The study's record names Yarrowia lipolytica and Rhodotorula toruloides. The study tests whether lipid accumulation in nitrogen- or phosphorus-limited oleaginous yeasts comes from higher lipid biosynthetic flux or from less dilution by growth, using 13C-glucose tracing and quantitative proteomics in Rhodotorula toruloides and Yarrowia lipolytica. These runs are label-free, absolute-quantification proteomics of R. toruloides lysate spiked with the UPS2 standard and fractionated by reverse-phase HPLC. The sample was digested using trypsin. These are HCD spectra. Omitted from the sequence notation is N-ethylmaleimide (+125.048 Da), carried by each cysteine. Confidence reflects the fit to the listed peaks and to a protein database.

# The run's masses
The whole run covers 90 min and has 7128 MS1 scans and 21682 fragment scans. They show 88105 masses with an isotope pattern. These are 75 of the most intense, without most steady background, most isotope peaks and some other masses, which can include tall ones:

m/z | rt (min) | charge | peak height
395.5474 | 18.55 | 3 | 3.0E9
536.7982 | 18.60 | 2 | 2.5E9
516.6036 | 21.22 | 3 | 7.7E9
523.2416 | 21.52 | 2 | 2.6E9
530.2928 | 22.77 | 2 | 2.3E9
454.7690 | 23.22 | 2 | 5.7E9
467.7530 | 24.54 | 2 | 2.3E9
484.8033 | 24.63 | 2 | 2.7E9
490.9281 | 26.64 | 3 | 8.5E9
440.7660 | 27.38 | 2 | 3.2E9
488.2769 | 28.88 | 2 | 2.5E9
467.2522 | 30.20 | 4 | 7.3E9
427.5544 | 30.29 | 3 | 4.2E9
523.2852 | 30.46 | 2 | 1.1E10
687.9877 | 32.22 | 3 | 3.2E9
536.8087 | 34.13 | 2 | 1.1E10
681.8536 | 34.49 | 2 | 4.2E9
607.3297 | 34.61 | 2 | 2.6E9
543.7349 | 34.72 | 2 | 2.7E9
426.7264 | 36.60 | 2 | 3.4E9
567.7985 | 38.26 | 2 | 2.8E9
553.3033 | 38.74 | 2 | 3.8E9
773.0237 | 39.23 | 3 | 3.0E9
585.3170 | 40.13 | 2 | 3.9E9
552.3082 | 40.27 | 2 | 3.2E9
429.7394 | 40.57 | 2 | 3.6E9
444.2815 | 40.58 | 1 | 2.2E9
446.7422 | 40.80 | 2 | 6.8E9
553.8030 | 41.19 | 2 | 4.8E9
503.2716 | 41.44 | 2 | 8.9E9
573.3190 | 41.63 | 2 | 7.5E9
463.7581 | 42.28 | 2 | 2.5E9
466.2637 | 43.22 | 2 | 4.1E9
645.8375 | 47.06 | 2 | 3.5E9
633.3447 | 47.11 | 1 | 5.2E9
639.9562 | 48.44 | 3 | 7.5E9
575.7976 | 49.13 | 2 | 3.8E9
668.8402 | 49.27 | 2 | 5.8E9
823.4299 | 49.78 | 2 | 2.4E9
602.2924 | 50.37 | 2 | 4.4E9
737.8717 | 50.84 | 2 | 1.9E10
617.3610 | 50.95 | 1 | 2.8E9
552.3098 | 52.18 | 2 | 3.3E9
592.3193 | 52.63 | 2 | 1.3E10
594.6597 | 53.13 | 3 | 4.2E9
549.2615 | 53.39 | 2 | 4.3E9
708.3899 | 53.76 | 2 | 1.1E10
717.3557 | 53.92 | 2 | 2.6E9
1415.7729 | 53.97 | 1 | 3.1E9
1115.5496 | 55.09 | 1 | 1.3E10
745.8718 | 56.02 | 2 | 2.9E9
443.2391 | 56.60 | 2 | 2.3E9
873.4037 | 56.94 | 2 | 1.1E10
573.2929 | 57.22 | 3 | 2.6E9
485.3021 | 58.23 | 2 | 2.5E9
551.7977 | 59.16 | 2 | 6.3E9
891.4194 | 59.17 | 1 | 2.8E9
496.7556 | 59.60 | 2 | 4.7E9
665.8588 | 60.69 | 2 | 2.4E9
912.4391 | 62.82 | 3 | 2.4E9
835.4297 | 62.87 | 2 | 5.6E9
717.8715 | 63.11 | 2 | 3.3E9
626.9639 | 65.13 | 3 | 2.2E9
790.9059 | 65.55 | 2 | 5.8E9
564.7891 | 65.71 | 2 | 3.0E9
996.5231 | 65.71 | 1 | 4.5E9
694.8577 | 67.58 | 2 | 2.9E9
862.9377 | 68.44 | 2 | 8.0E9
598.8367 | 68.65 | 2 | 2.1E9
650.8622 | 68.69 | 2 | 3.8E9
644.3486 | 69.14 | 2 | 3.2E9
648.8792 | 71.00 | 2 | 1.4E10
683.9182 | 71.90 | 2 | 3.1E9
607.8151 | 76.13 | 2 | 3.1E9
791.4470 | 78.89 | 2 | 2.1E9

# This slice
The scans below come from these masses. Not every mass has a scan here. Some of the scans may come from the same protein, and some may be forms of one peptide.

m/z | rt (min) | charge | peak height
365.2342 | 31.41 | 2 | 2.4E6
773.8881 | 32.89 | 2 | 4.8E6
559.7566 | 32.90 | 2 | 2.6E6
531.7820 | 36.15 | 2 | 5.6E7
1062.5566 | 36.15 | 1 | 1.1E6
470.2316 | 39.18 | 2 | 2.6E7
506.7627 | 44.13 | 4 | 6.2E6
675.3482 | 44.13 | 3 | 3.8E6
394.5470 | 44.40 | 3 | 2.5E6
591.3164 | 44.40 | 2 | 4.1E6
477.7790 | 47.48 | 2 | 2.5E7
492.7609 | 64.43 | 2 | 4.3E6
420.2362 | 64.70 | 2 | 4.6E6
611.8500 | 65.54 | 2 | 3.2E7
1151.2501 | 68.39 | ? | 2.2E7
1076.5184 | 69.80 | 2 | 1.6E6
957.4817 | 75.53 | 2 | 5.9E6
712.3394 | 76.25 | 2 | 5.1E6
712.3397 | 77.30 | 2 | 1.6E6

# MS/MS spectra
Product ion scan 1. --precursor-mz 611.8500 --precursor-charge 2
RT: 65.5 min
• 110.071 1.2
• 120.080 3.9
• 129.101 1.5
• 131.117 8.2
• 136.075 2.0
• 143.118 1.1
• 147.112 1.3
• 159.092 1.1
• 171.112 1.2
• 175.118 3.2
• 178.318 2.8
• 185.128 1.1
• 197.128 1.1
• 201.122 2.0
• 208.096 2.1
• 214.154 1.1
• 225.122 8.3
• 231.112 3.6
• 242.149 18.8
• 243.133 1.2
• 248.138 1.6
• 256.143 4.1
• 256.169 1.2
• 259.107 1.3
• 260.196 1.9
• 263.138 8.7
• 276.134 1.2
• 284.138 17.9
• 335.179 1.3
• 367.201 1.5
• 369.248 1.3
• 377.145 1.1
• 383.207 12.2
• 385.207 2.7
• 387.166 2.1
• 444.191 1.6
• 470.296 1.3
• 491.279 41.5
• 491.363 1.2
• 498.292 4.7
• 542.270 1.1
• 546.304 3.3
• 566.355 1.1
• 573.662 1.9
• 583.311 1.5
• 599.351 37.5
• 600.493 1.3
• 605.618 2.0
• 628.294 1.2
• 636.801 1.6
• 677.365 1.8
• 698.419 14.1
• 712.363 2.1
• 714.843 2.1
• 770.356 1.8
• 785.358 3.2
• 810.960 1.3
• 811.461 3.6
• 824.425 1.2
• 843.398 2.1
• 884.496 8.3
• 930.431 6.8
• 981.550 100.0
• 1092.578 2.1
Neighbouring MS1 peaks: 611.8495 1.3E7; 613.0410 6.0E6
Annotation: [(981.550, "y8"), (491.279, "y8++"), (599.351, "y5"), (242.149, "b2"), (284.138, "int(PW)"), (698.419, "y6"), (383.207, "int(PWV)"), (225.122, "b2-NH3"), (884.496, "y7"), (256.143, "int(PW-CO)"), (546.304, "y9-H2O++"), (175.118, "y1"), (1092.578, "y9-NH3"), (159.092, "immonium W"), (197.128, "int(VP)"), (214.154, "a2")]
Peptide call: IQPWVPVVER
Confidence: probable, 90%
Source protein: BY PROTMAP: gi|472585211|gb|EMS22777.1| C6 transcription factor [Rhodosporidium toruloides NP11] gi|647400022|emb|CDR45106.1| RHTO0S10e05072g1_1 [Rhodosporidium toruloides] (FGENESH: predicted gene_6.195, A0A0K3CFR6)

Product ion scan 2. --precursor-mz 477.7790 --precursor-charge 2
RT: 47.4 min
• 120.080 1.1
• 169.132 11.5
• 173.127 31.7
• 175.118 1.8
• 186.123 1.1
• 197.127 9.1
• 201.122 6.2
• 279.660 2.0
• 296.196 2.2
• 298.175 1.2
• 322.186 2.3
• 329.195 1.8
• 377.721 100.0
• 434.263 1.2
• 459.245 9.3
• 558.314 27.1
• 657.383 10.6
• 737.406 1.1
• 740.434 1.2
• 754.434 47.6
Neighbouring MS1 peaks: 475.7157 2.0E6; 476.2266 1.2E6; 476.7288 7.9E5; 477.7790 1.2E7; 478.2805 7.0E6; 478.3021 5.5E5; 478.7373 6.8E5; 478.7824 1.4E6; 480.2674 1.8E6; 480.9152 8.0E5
Annotation: [(377.721, "y6++"), (754.434, "y6"), (173.127, "a2"), (558.314, "y4"), (169.132, "int(PV-CO)"), (657.383, "y5"), (459.245, "y3"), (197.127, "int(PV)"), (201.122, "b2"), (322.186, "y2"), (296.196, "int(PVV)"), (279.660, "y4++"), (329.195, "y5++"), (175.118, "y1"), (434.263, "y7++"), (298.175, "b3"), (737.406, "y6-NH3"), (120.080, "immonium F")]
Peptide call: SLPVVHFR
Confidence: secure, 99%
Source protein: Ribosome production factor 2 homolog (FGENESH: predicted gene_7.414, A0A0K3CGS0)

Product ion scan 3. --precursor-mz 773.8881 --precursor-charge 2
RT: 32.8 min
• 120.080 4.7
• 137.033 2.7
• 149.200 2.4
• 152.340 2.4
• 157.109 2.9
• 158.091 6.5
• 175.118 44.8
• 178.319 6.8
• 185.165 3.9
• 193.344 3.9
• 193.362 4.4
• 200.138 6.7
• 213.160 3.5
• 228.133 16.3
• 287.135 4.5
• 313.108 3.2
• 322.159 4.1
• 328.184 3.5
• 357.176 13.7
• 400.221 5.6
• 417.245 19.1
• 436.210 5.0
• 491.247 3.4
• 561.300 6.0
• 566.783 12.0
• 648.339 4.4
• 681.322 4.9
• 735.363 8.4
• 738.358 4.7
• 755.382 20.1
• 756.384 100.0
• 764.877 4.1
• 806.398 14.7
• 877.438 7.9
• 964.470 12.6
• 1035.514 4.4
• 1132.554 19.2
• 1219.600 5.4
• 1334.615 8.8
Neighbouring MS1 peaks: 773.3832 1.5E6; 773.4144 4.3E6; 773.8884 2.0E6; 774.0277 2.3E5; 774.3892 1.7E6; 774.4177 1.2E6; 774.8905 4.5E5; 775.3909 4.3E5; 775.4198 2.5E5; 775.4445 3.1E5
Annotation: [(175.118, "y1"), (1132.554, "y12"), (806.398, "y8"), (964.470, "y10"), (566.783, "y12++"), (1334.615, "y14"), (735.363, "y7"), (877.438, "y9"), (158.091, "y1-NH3"), (561.300, "y5"), (1219.600, "y13"), (1035.514, "y11"), (648.339, "y6"), (764.877, "parent-H2O++"), (185.165, "a2"), (328.184, "b3"), (213.160, "b2"), (157.109, "y1-H2O")]
Peptide call: VLDSPASAASSPTTSR
Confidence: secure, 99%
Source protein: Uncharacterized protein (FGENESH: predicted gene_2.365, A0A0K3C9Z1)

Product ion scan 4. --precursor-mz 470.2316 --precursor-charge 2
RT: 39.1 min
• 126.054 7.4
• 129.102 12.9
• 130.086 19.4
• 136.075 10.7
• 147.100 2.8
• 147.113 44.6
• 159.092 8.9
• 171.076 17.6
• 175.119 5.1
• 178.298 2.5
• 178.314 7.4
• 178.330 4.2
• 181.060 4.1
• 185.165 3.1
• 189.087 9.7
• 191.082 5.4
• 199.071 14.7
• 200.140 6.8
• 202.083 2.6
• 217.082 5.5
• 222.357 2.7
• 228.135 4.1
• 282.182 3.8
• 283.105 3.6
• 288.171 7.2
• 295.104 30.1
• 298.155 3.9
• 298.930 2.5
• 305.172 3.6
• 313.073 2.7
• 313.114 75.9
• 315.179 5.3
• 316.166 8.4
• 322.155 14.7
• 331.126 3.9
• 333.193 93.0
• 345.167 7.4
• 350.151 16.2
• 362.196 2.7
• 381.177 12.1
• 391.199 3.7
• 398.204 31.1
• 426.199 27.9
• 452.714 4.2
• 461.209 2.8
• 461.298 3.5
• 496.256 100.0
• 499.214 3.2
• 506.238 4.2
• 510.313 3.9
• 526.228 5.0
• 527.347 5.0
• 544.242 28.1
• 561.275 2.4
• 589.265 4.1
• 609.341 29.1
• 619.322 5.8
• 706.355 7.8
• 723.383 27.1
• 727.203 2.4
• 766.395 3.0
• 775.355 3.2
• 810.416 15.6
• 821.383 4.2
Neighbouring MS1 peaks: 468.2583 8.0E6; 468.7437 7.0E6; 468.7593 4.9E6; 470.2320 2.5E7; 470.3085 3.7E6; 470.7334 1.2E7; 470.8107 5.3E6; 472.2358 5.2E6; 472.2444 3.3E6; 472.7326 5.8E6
Annotation: [(496.256, "y3"), (333.193, "y2"), (313.114, "b3-H2O"), (147.113, "y1"), (609.341, "y4"), (426.199, "b4-H2O"), (723.383, "y5"), (130.086, "y1-NH3"), (350.151, "int(YW)"), (810.416, "y6"), (322.155, "int(YW-CO)"), (199.071, "b2-H2O"), (129.102, "y1-H2O"), (136.075, "immonium Y"), (189.087, "a2"), (159.092, "immonium W"), (316.166, "y2-NH3"), (706.355, "y5-NH3"), (200.140, "int(NL-CO)"), (217.082, "b2"), (589.265, "b5-H2O"), (228.135, "int(NL)"), (331.126, "b3"), (391.199, "int(NLY)"), (305.172, "y4++"), (362.196, "y5++"), (202.083, "int(SN)")]
Peptide call: ESNLYWK
Confidence: secure, 99%
Source protein: RHTO0S07e07074g1_1 (RHTO0S_07e07074g, A0A061B813)

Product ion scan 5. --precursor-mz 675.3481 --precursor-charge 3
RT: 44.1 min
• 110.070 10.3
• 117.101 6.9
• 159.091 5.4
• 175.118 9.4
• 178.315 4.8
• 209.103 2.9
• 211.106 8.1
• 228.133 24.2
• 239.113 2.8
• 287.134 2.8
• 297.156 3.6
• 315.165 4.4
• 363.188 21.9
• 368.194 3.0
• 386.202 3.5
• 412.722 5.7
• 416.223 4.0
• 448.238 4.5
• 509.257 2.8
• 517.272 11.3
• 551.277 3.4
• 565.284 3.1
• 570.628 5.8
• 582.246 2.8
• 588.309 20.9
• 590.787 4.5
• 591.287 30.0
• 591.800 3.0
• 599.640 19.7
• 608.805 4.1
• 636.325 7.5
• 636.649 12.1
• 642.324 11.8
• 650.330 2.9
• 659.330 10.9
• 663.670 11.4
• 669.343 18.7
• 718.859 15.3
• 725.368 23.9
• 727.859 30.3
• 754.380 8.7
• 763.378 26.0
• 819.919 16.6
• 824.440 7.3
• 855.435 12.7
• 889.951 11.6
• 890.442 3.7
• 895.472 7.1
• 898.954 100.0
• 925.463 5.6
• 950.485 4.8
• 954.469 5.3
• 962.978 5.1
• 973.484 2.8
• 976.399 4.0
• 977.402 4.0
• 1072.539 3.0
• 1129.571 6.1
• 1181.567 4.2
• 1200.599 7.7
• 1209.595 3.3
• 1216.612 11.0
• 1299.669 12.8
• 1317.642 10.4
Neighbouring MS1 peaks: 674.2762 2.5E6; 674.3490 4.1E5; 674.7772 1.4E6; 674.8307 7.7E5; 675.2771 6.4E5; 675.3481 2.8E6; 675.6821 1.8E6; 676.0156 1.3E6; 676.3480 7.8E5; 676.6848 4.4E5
Annotation: [(898.954, "y17++"), (727.859, "y13++"), (763.378, "y14++"), (228.133, "b2"), (725.368, "y6"), (363.188, "y6++"), (588.309, "y5"), (599.640, "y17+++"), (669.343, "parent-H2O+++"), (819.919, "y15++"), (718.859, "b14++"), (1299.669, "b13"), (855.435, "y16++"), (642.324, "y18+++"), (889.951, "y17-H2O++"), (517.272, "y4"), (1216.612, "y11"), (659.330, "y12++"), (1317.642, "y12"), (110.070, "immonium H"), (175.118, "y1"), (754.380, "b15++"), (211.106, "b2-NH3"), (1200.599, "b12"), (824.440, "y7"), (895.472, "b9"), (1129.571, "b11"), (570.628, "y16+++"), (412.722, "y7++"), (925.463, "b18++"), (954.469, "y18-NH3++"), (962.978, "y18++"), (448.238, "b9++"), (315.165, "b3"), (608.805, "y11++"), (890.442, "y17-NH3++"), (297.156, "b3-H2O"), (386.202, "b4"), (565.284, "b11++"), (368.194, "b4-H2O"), (591.800, "b12-H2O++"), (650.330, "b13++"), (209.103, "int(AH)"), (287.134, "int(QSA)"), (239.113, "int(HT)")]
Peptide call: VQSALAHTSSFAVHAVQDR
Confidence: secure, 99%
Source protein: Uncharacterized protein (FGENESH: predicted gene_2.365, A0A0K3C9Z1)

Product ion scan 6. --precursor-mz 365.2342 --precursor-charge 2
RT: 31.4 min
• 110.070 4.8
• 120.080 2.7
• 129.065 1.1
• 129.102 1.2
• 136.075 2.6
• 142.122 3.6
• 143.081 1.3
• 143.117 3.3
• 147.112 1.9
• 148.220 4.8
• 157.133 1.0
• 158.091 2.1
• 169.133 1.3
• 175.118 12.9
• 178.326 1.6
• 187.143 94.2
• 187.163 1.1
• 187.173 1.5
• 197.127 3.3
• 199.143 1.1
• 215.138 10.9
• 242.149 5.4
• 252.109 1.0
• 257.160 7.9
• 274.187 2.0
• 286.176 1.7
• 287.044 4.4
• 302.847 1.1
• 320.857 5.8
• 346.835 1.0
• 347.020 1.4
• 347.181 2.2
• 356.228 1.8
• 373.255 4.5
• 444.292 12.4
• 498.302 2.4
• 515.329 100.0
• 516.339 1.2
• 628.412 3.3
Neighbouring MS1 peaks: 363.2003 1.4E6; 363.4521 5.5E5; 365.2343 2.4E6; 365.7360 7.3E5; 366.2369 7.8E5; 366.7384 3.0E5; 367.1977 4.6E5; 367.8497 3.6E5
Annotation: [(515.329, "y5"), (187.143, "a2"), (175.118, "y1"), (444.292, "y4"), (215.138, "b2"), (257.160, "y2-NH3"), (242.149, "int(AAV)"), (373.255, "y3"), (197.127, "b2-H2O"), (628.412, "y6"), (498.302, "y5-NH3"), (158.091, "y1-NH3"), (274.187, "y2"), (356.228, "parent-H2O++"), (286.176, "b3"), (143.081, "int(AA)"), (199.143, "int(VV)")]
Peptide call: TIAAVVR
Confidence: uncertain, 50%
Competing matches: TLAAVVR (uncertain, 50%)
Mass alone cannot separate the I and L versions.
Source protein: BY PROTMAP: gi|472587717|gb|EMS25213.1| protein of centromere protein Cenp-O family [Rhodosporidium toruloides NP11] gi|647398776|emb|CDR43010.1| RHTO0S07e06480g1_1 [Rhodosporidium toruloides] (FGENESH: predicted gene_7.198, A0A0K3CH76)

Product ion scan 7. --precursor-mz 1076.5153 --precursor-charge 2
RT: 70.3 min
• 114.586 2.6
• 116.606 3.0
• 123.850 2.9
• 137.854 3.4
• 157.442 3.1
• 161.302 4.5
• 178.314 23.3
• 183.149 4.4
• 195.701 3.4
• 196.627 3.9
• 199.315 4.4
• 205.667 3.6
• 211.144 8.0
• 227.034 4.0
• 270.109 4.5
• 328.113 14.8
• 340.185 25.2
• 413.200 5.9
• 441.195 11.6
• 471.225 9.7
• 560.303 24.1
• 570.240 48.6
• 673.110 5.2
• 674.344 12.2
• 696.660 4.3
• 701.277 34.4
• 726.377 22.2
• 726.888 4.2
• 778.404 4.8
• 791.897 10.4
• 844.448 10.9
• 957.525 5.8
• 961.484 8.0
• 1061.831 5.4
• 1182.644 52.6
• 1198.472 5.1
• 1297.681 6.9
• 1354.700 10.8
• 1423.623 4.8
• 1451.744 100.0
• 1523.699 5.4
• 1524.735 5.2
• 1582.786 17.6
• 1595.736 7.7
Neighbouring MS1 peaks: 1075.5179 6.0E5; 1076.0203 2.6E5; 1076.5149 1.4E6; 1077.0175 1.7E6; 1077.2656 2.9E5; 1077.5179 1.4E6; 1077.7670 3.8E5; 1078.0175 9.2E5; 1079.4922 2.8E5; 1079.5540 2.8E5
Annotation: [(1451.744, "y14"), (1182.644, "y11"), (570.240, "b5"), (701.277, "b6"), (340.185, "int(PIE)"), (560.303, "y5"), (726.377, "y14++"), (1582.786, "y15"), (328.113, "b3"), (674.344, "y6"), (441.195, "b4"), (844.448, "y8"), (1354.700, "y13"), (791.897, "y15++"), (471.225, "int(PIEM)"), (211.144, "int(PI)"), (961.484, "y18++"), (1297.681, "y12"), (413.200, "a4"), (957.525, "y9"), (270.109, "int(PGD)"), (183.149, "int(PI-CO)")]
Peptide call: DDPIEMPGDPQLGLNPSQTK
Confidence: secure, 99%
Source protein: BY PROTMAP: gi|472587421|gb|EMS24920.1| DNA helicase [Rhodosporidium toruloides NP11] gi|647401353|emb|CDR47527.1| RHTO0S14e04874g1_1 [Rhodosporidium toruloides] (FGENESH: predicted gene_2.698, A0A0K3C9X3)

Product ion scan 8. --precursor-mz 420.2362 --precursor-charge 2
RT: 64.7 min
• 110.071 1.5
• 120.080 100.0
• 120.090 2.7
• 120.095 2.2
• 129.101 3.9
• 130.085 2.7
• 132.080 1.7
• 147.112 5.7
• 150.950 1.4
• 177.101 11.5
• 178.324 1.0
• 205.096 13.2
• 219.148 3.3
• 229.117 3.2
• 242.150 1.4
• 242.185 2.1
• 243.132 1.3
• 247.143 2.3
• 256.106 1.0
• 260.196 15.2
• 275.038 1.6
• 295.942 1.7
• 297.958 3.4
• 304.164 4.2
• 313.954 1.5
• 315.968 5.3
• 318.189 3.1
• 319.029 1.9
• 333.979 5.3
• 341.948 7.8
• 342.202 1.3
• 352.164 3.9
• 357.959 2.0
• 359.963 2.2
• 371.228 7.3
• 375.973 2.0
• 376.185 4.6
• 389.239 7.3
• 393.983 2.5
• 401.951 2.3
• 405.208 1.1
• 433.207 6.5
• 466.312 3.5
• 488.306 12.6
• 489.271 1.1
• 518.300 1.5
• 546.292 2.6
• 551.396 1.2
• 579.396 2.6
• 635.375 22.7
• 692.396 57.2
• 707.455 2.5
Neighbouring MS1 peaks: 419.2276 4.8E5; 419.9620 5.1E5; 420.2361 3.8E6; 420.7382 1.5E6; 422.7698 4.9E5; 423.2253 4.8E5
Annotation: [(120.080, "immonium F"), (692.396, "y6"), (260.196, "y2"), (205.096, "int(GF)"), (177.101, "int(GF-CO)"), (433.207, "b4"), (147.112, "y1"), (376.185, "b3"), (129.101, "y1-H2O"), (219.148, "a2"), (229.117, "int(VE)"), (130.085, "y1-NH3"), (247.143, "b2"), (242.185, "y2-H2O"), (405.208, "a4")]
Peptide call: FVEGFIK
Confidence: favoured, 70%
Competing matches: something unlisted (outside chance, 30%)
Source protein: Aldehyde dehydrogenase domain-containing protein (YALI1_D10197g, A0A1D8NDP7, Yarrowia lipolytica), if the peptide is right

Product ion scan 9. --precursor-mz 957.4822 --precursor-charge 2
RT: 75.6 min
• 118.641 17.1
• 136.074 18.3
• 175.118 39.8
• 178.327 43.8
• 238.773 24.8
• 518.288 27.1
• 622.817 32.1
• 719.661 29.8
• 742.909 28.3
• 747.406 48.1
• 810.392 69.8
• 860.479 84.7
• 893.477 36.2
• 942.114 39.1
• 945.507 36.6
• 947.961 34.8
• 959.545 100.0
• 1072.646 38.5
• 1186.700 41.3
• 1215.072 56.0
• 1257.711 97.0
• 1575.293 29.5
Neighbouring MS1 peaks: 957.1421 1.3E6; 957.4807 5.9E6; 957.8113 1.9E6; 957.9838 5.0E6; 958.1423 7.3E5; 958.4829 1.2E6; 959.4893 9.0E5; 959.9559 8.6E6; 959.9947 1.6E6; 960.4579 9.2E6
Annotation: [(959.545, "y8"), (1257.711, "y11"), (860.479, "y7"), (747.406, "y6"), (1186.700, "y10"), (175.118, "y1"), (1072.646, "y9"), (518.288, "y4"), (136.074, "immonium Y")]
Peptide call: SYDQYANLVLTQTIER
Confidence: secure, 99%
Source protein: U6 snRNA-associated Sm-like protein LSm1 (LSM1, A0A2T0AH12)

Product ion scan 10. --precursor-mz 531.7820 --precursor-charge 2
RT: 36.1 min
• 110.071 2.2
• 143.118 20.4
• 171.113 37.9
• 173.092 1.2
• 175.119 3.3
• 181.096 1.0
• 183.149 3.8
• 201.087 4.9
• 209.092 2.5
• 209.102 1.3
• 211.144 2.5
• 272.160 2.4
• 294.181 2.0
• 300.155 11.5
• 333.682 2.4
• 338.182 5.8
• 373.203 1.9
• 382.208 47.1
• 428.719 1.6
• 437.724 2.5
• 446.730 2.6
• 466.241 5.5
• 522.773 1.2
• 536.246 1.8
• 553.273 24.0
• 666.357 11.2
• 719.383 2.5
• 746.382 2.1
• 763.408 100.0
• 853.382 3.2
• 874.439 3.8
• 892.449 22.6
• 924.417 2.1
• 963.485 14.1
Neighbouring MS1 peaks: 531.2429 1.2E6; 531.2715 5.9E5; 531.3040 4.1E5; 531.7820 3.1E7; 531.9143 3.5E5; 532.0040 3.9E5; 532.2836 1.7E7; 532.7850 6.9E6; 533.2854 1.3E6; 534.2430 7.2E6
Annotation: [(763.408, "y6"), (382.208, "y6++"), (171.113, "b2"), (553.273, "y4"), (892.449, "y7"), (143.118, "a2"), (963.485, "y8"), (300.155, "b3"), (666.357, "y5"), (338.182, "y2"), (466.241, "y3"), (201.087, "int(AE)"), (874.439, "y7-H2O"), (183.149, "int(PL-CO)"), (175.119, "y1"), (446.730, "y7++"), (211.144, "int(PL)"), (437.724, "y7-H2O++"), (333.682, "y5++"), (272.160, "a3"), (746.382, "y6-NH3"), (373.203, "y6-H2O++"), (536.246, "y4-NH3"), (173.092, "int(AE-CO)"), (522.773, "parent-H2O++")]
Peptide call: VAEPLSQYR
Confidence: secure, 99%
Source protein: Uncharacterized protein (AAT19DRAFT_14177, A0A2T0AAW8)

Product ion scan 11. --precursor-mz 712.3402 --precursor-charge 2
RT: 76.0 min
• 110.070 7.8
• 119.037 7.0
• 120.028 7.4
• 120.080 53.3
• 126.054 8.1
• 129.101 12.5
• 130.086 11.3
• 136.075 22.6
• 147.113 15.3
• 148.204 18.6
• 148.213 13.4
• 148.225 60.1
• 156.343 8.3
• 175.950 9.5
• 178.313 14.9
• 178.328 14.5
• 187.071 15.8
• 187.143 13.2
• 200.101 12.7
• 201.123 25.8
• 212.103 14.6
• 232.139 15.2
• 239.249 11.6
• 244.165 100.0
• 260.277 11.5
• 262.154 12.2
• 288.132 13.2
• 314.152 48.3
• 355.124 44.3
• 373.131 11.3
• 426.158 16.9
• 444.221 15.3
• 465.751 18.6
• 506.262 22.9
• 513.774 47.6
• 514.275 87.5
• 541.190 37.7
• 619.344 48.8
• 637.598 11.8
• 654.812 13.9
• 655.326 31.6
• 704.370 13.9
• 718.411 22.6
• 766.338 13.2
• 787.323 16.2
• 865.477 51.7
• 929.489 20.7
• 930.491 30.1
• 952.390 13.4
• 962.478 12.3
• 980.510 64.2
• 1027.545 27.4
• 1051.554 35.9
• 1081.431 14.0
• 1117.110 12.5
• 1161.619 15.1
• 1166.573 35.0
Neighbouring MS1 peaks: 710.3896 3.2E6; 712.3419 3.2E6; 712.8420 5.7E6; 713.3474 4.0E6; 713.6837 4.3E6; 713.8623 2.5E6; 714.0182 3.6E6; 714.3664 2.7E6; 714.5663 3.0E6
Annotation: [(244.165, "y2"), (980.510, "y8"), (120.080, "immonium F"), (865.477, "y7"), (619.344, "y5"), (355.124, "b4-H2O"), (541.190, "b6-H2O"), (1051.554, "y9"), (1166.573, "y10"), (506.262, "y4"), (718.411, "y6"), (426.158, "b5-H2O"), (787.323, "b8-H2O"), (187.071, "b2"), (147.113, "y1"), (129.101, "y1-H2O"), (130.086, "y1-NH3"), (373.131, "b4")]
Peptide call: EGADADFVIFDPK
Confidence: secure, 99%
Source protein: allantoinase (RHTO0S_13e05204g, A0A061BJB2)

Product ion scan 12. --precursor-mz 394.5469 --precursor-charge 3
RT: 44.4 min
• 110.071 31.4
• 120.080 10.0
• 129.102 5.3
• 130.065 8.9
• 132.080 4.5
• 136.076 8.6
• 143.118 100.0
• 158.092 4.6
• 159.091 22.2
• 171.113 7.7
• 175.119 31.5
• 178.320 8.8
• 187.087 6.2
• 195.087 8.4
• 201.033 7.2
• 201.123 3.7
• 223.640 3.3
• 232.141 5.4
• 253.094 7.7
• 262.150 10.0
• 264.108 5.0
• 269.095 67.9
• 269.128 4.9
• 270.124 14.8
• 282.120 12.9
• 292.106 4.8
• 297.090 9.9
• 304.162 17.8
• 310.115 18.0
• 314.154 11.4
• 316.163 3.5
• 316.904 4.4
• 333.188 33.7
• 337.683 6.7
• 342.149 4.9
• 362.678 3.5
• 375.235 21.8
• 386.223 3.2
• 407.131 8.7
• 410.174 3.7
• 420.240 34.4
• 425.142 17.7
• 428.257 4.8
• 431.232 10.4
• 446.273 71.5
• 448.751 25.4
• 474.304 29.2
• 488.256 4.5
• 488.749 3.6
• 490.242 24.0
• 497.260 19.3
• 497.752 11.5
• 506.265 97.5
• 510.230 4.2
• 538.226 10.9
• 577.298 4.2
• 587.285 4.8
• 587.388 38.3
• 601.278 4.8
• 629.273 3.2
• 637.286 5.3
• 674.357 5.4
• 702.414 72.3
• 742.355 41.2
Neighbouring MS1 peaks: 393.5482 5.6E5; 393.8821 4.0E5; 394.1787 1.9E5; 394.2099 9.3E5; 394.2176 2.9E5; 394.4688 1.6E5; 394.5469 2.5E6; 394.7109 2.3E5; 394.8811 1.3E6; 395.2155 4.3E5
Annotation: [(143.118, "a2"), (506.265, "y9++"), (702.414, "y6"), (587.388, "y5"), (420.240, "y7++"), (175.119, "y1"), (110.071, "immonium H"), (474.304, "y4"), (448.751, "y8++"), (375.235, "y3"), (497.260, "y9-H2O++"), (310.115, "int(DGH)"), (425.142, "int(DGHD)"), (497.752, "y9-NH3++"), (262.150, "y2"), (195.087, "int(GH)"), (253.094, "int(HD)"), (171.113, "b2"), (158.092, "y1-NH3"), (201.123, "int(LS)")]
Peptide call: GLDGHDIVLSR
Confidence: secure, 99%
Source protein: RHTO0S07e07074g1_1 (RHTO0S_07e07074g, A0A061B813)

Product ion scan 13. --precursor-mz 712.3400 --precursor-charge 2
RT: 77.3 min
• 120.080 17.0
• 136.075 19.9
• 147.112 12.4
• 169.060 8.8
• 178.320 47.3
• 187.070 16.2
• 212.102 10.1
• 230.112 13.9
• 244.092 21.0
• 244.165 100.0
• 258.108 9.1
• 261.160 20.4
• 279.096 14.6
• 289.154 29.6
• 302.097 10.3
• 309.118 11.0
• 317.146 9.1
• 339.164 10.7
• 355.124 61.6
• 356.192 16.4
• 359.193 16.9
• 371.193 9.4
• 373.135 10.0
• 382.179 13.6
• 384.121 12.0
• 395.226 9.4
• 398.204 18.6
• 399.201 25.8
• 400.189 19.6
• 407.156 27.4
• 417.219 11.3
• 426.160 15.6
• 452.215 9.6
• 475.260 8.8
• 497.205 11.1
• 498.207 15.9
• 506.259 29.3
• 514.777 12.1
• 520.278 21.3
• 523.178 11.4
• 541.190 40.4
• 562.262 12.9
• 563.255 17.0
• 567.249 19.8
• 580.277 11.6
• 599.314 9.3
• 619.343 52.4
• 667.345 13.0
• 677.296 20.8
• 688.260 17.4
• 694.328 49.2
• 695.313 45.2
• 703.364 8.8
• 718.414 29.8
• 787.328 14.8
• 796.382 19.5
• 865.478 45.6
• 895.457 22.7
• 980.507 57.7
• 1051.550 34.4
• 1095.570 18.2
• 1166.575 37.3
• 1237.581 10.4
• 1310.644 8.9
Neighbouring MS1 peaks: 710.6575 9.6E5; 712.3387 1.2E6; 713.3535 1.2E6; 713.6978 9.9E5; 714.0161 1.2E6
Same precursor as scan 11. The peaks in common include that scan's y2, y4, y5, y6, y7, y8, y9 and y10.
Annotation: [(244.165, "y2"), (355.124, "b4-H2O"), (980.507, "y8"), (619.343, "y5"), (865.478, "y7"), (541.190, "b6-H2O"), (1166.575, "y10"), (1051.550, "y9"), (718.414, "y6"), (506.259, "y4"), (244.092, "int(GAD)"), (261.160, "int(IF)"), (688.260, "b7-H2O"), (120.080, "immonium F"), (359.193, "y3"), (187.070, "b2"), (426.160, "b5-H2O"), (787.328, "b8-H2O"), (230.112, "a3"), (147.112, "y1"), (302.097, "int(DAD)"), (373.135, "b4"), (258.108, "b3"), (169.060, "b2-H2O")]
Peptide call: EGADADFVIFDPK
Confidence: secure, 99%
Source protein: allantoinase (RHTO0S_13e05204g, A0A061BJB2)

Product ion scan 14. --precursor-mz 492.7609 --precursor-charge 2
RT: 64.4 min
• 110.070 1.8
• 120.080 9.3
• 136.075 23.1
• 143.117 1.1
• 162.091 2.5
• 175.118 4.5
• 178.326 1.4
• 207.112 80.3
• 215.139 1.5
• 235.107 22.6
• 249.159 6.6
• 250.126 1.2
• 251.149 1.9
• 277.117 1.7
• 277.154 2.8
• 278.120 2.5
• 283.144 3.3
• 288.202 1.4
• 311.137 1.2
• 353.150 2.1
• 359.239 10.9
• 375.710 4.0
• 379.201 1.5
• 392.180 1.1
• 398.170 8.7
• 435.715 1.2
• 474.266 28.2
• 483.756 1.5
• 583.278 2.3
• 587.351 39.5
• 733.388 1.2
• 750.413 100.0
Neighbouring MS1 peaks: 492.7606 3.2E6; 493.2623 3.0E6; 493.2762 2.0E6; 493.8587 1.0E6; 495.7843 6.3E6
Annotation: [(750.413, "y6"), (207.112, "a2"), (587.351, "y5"), (474.266, "y4"), (136.075, "immonium Y"), (235.107, "b2"), (359.239, "y3"), (120.080, "immonium F"), (398.170, "b3"), (249.159, "int(YL-CO)"), (175.118, "y1"), (375.710, "y6++"), (283.144, "int(FY-CO)"), (277.154, "int(YL)"), (483.756, "parent-H2O++"), (288.202, "y2"), (311.137, "int(FY)"), (733.388, "y6-NH3"), (392.180, "int(YLD)")]
Peptide call: SFYLDALR
Confidence: secure, 99%
Source protein: BY PROTMAP: gi|472587421|gb|EMS24920.1| DNA helicase [Rhodosporidium toruloides NP11] gi|647401353|emb|CDR47527.1| RHTO0S14e04874g1_1 [Rhodosporidium toruloides] (FGENESH: predicted gene_2.698, A0A0K3C9X3)

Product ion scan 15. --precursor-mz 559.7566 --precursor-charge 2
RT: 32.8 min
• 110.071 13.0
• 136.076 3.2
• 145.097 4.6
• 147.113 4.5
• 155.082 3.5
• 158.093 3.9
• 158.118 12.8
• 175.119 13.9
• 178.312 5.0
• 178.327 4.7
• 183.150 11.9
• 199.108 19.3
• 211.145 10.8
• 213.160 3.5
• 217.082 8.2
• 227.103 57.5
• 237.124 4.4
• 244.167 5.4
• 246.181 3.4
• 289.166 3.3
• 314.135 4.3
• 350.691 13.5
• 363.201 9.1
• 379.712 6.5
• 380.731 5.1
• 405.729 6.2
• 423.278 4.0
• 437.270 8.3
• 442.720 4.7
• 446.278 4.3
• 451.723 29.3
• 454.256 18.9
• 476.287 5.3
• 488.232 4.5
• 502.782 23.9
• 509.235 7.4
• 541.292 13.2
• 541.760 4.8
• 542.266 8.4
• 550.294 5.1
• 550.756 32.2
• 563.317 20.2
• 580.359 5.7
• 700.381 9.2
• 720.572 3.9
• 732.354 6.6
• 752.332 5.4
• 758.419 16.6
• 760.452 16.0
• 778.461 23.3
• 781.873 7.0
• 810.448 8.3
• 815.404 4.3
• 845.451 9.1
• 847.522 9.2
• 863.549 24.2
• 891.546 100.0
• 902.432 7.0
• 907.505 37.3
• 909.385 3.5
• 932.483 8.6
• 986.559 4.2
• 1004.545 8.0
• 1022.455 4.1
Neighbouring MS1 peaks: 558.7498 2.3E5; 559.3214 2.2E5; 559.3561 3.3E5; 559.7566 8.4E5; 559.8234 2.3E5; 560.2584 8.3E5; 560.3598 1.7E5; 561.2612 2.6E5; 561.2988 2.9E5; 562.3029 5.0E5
Annotation: [(550.756, "parent-H2O++"), (451.723, "y8++"), (563.317, "y5"), (175.119, "y1"), (350.691, "y6++"), (110.071, "immonium H"), (700.381, "y6"), (363.201, "y3"), (217.082, "b2"), (509.235, "y9++"), (902.432, "y8"), (476.287, "y4"), (442.720, "y8-H2O++"), (815.404, "y7"), (158.093, "y1-NH3")]
Peptide call: TDSDHSISTR
Confidence: secure, 99%
Source protein: Dipeptidyl aminopeptidase (FGENESH: predicted gene_9.36, A0A0K3CGM0)

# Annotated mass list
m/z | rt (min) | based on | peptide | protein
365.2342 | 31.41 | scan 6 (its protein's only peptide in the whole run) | TIAAVVR (I or L uncertain) | BY PROTMAP: gi|472587717|gb|EMS25213.1| protein of centromere protein Cenp-O family [Rhodosporidium toruloides NP11] gi|647398776|emb|CDR43010.1| RHTO0S07e06480g1_1 [Rhodosporidium toruloides] (A0A0K3CH76) (rests on one peptide)
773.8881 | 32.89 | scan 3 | VLDSPASAASSPTTSR | Uncharacterized protein (A0A0K3C9Z1)
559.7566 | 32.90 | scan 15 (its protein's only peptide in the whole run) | TDSDHSISTR | Dipeptidyl aminopeptidase (A0A0K3CGM0) (rests on one peptide)
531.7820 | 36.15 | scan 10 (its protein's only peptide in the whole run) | VAEPLSQYR | Uncharacterized protein (A0A2T0AAW8) (rests on one peptide)
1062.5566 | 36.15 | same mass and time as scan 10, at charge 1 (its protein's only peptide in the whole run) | VAEPLSQYR | Uncharacterized protein (A0A2T0AAW8) (rests on one peptide)
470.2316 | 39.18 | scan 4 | ESNLYWK | RHTO0S07e07074g1_1 (A0A061B813)
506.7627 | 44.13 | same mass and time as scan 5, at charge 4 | VQSALAHTSSFAVHAVQDR | Uncharacterized protein (A0A0K3C9Z1)
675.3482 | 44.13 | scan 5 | VQSALAHTSSFAVHAVQDR | Uncharacterized protein (A0A0K3C9Z1)
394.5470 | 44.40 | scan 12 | GLDGHDIVLSR | RHTO0S07e07074g1_1 (A0A061B813)
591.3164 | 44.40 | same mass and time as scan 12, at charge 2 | GLDGHDIVLSR | RHTO0S07e07074g1_1 (A0A061B813)
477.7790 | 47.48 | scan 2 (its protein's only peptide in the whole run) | SLPVVHFR | Ribosome production factor 2 homolog (A0A0K3CGS0) (rests on one peptide)
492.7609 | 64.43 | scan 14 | SFYLDALR | BY PROTMAP: gi|472587421|gb|EMS24920.1| DNA helicase [Rhodosporidium toruloides NP11] gi|647401353|emb|CDR47527.1| RHTO0S14e04874g1_1 [Rhodosporidium toruloides] (A0A0K3C9X3)
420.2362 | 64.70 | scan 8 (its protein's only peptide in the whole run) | FVEGFIK (uncertain) | Aldehyde dehydrogenase domain-containing protein (A0A1D8NDP7), if the peptide is right (rests on one peptide)
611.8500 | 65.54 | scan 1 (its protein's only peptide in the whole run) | IQPWVPVVER | BY PROTMAP: gi|472585211|gb|EMS22777.1| C6 transcription factor [Rhodosporidium toruloides NP11] gi|647400022|emb|CDR45106.1| RHTO0S10e05072g1_1 [Rhodosporidium toruloides] (A0A0K3CFR6) (rests on one peptide)
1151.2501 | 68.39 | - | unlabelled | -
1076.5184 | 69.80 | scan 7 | DDPIEMPGDPQLGLNPSQTK | BY PROTMAP: gi|472587421|gb|EMS24920.1| DNA helicase [Rhodosporidium toruloides NP11] gi|647401353|emb|CDR47527.1| RHTO0S14e04874g1_1 [Rhodosporidium toruloides] (A0A0K3C9X3)
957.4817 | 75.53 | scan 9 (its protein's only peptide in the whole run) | SYDQYANLVLTQTIER | LSM1 (rests on one peptide)
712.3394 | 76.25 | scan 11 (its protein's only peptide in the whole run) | EGADADFVIFDPK | allantoinase (A0A061BJB2) (rests on one peptide)
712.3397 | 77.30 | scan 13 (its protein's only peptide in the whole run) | EGADADFVIFDPK | allantoinase (A0A061BJB2) (rests on one peptide)

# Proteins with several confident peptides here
- Scans 3 and 5: 2 peptides of Uncharacterized protein (FGENESH: predicted gene_2.365, A0A0K3C9Z1). These scans cover residues 175-193 and 330-345 of its 444 residues.
- Scans 4 and 12: 2 peptides of RHTO0S07e07074g1_1 (RHTO0S_07e07074g, A0A061B813). These scans cover residues 277-283 and 301-311 of its 378 residues.
- Scans 7 and 14: 2 peptides of BY PROTMAP: gi|472587421|gb|EMS24920.1| DNA helicase [Rhodosporidium toruloides NP11] gi|647401353|emb|CDR47527.1| RHTO0S14e04874g1_1 [Rhodosporidium toruloides] (FGENESH: predicted gene_2.698, A0A0K3C9X3). These scans cover residues 585-604 and 876-883 of its 1157 residues.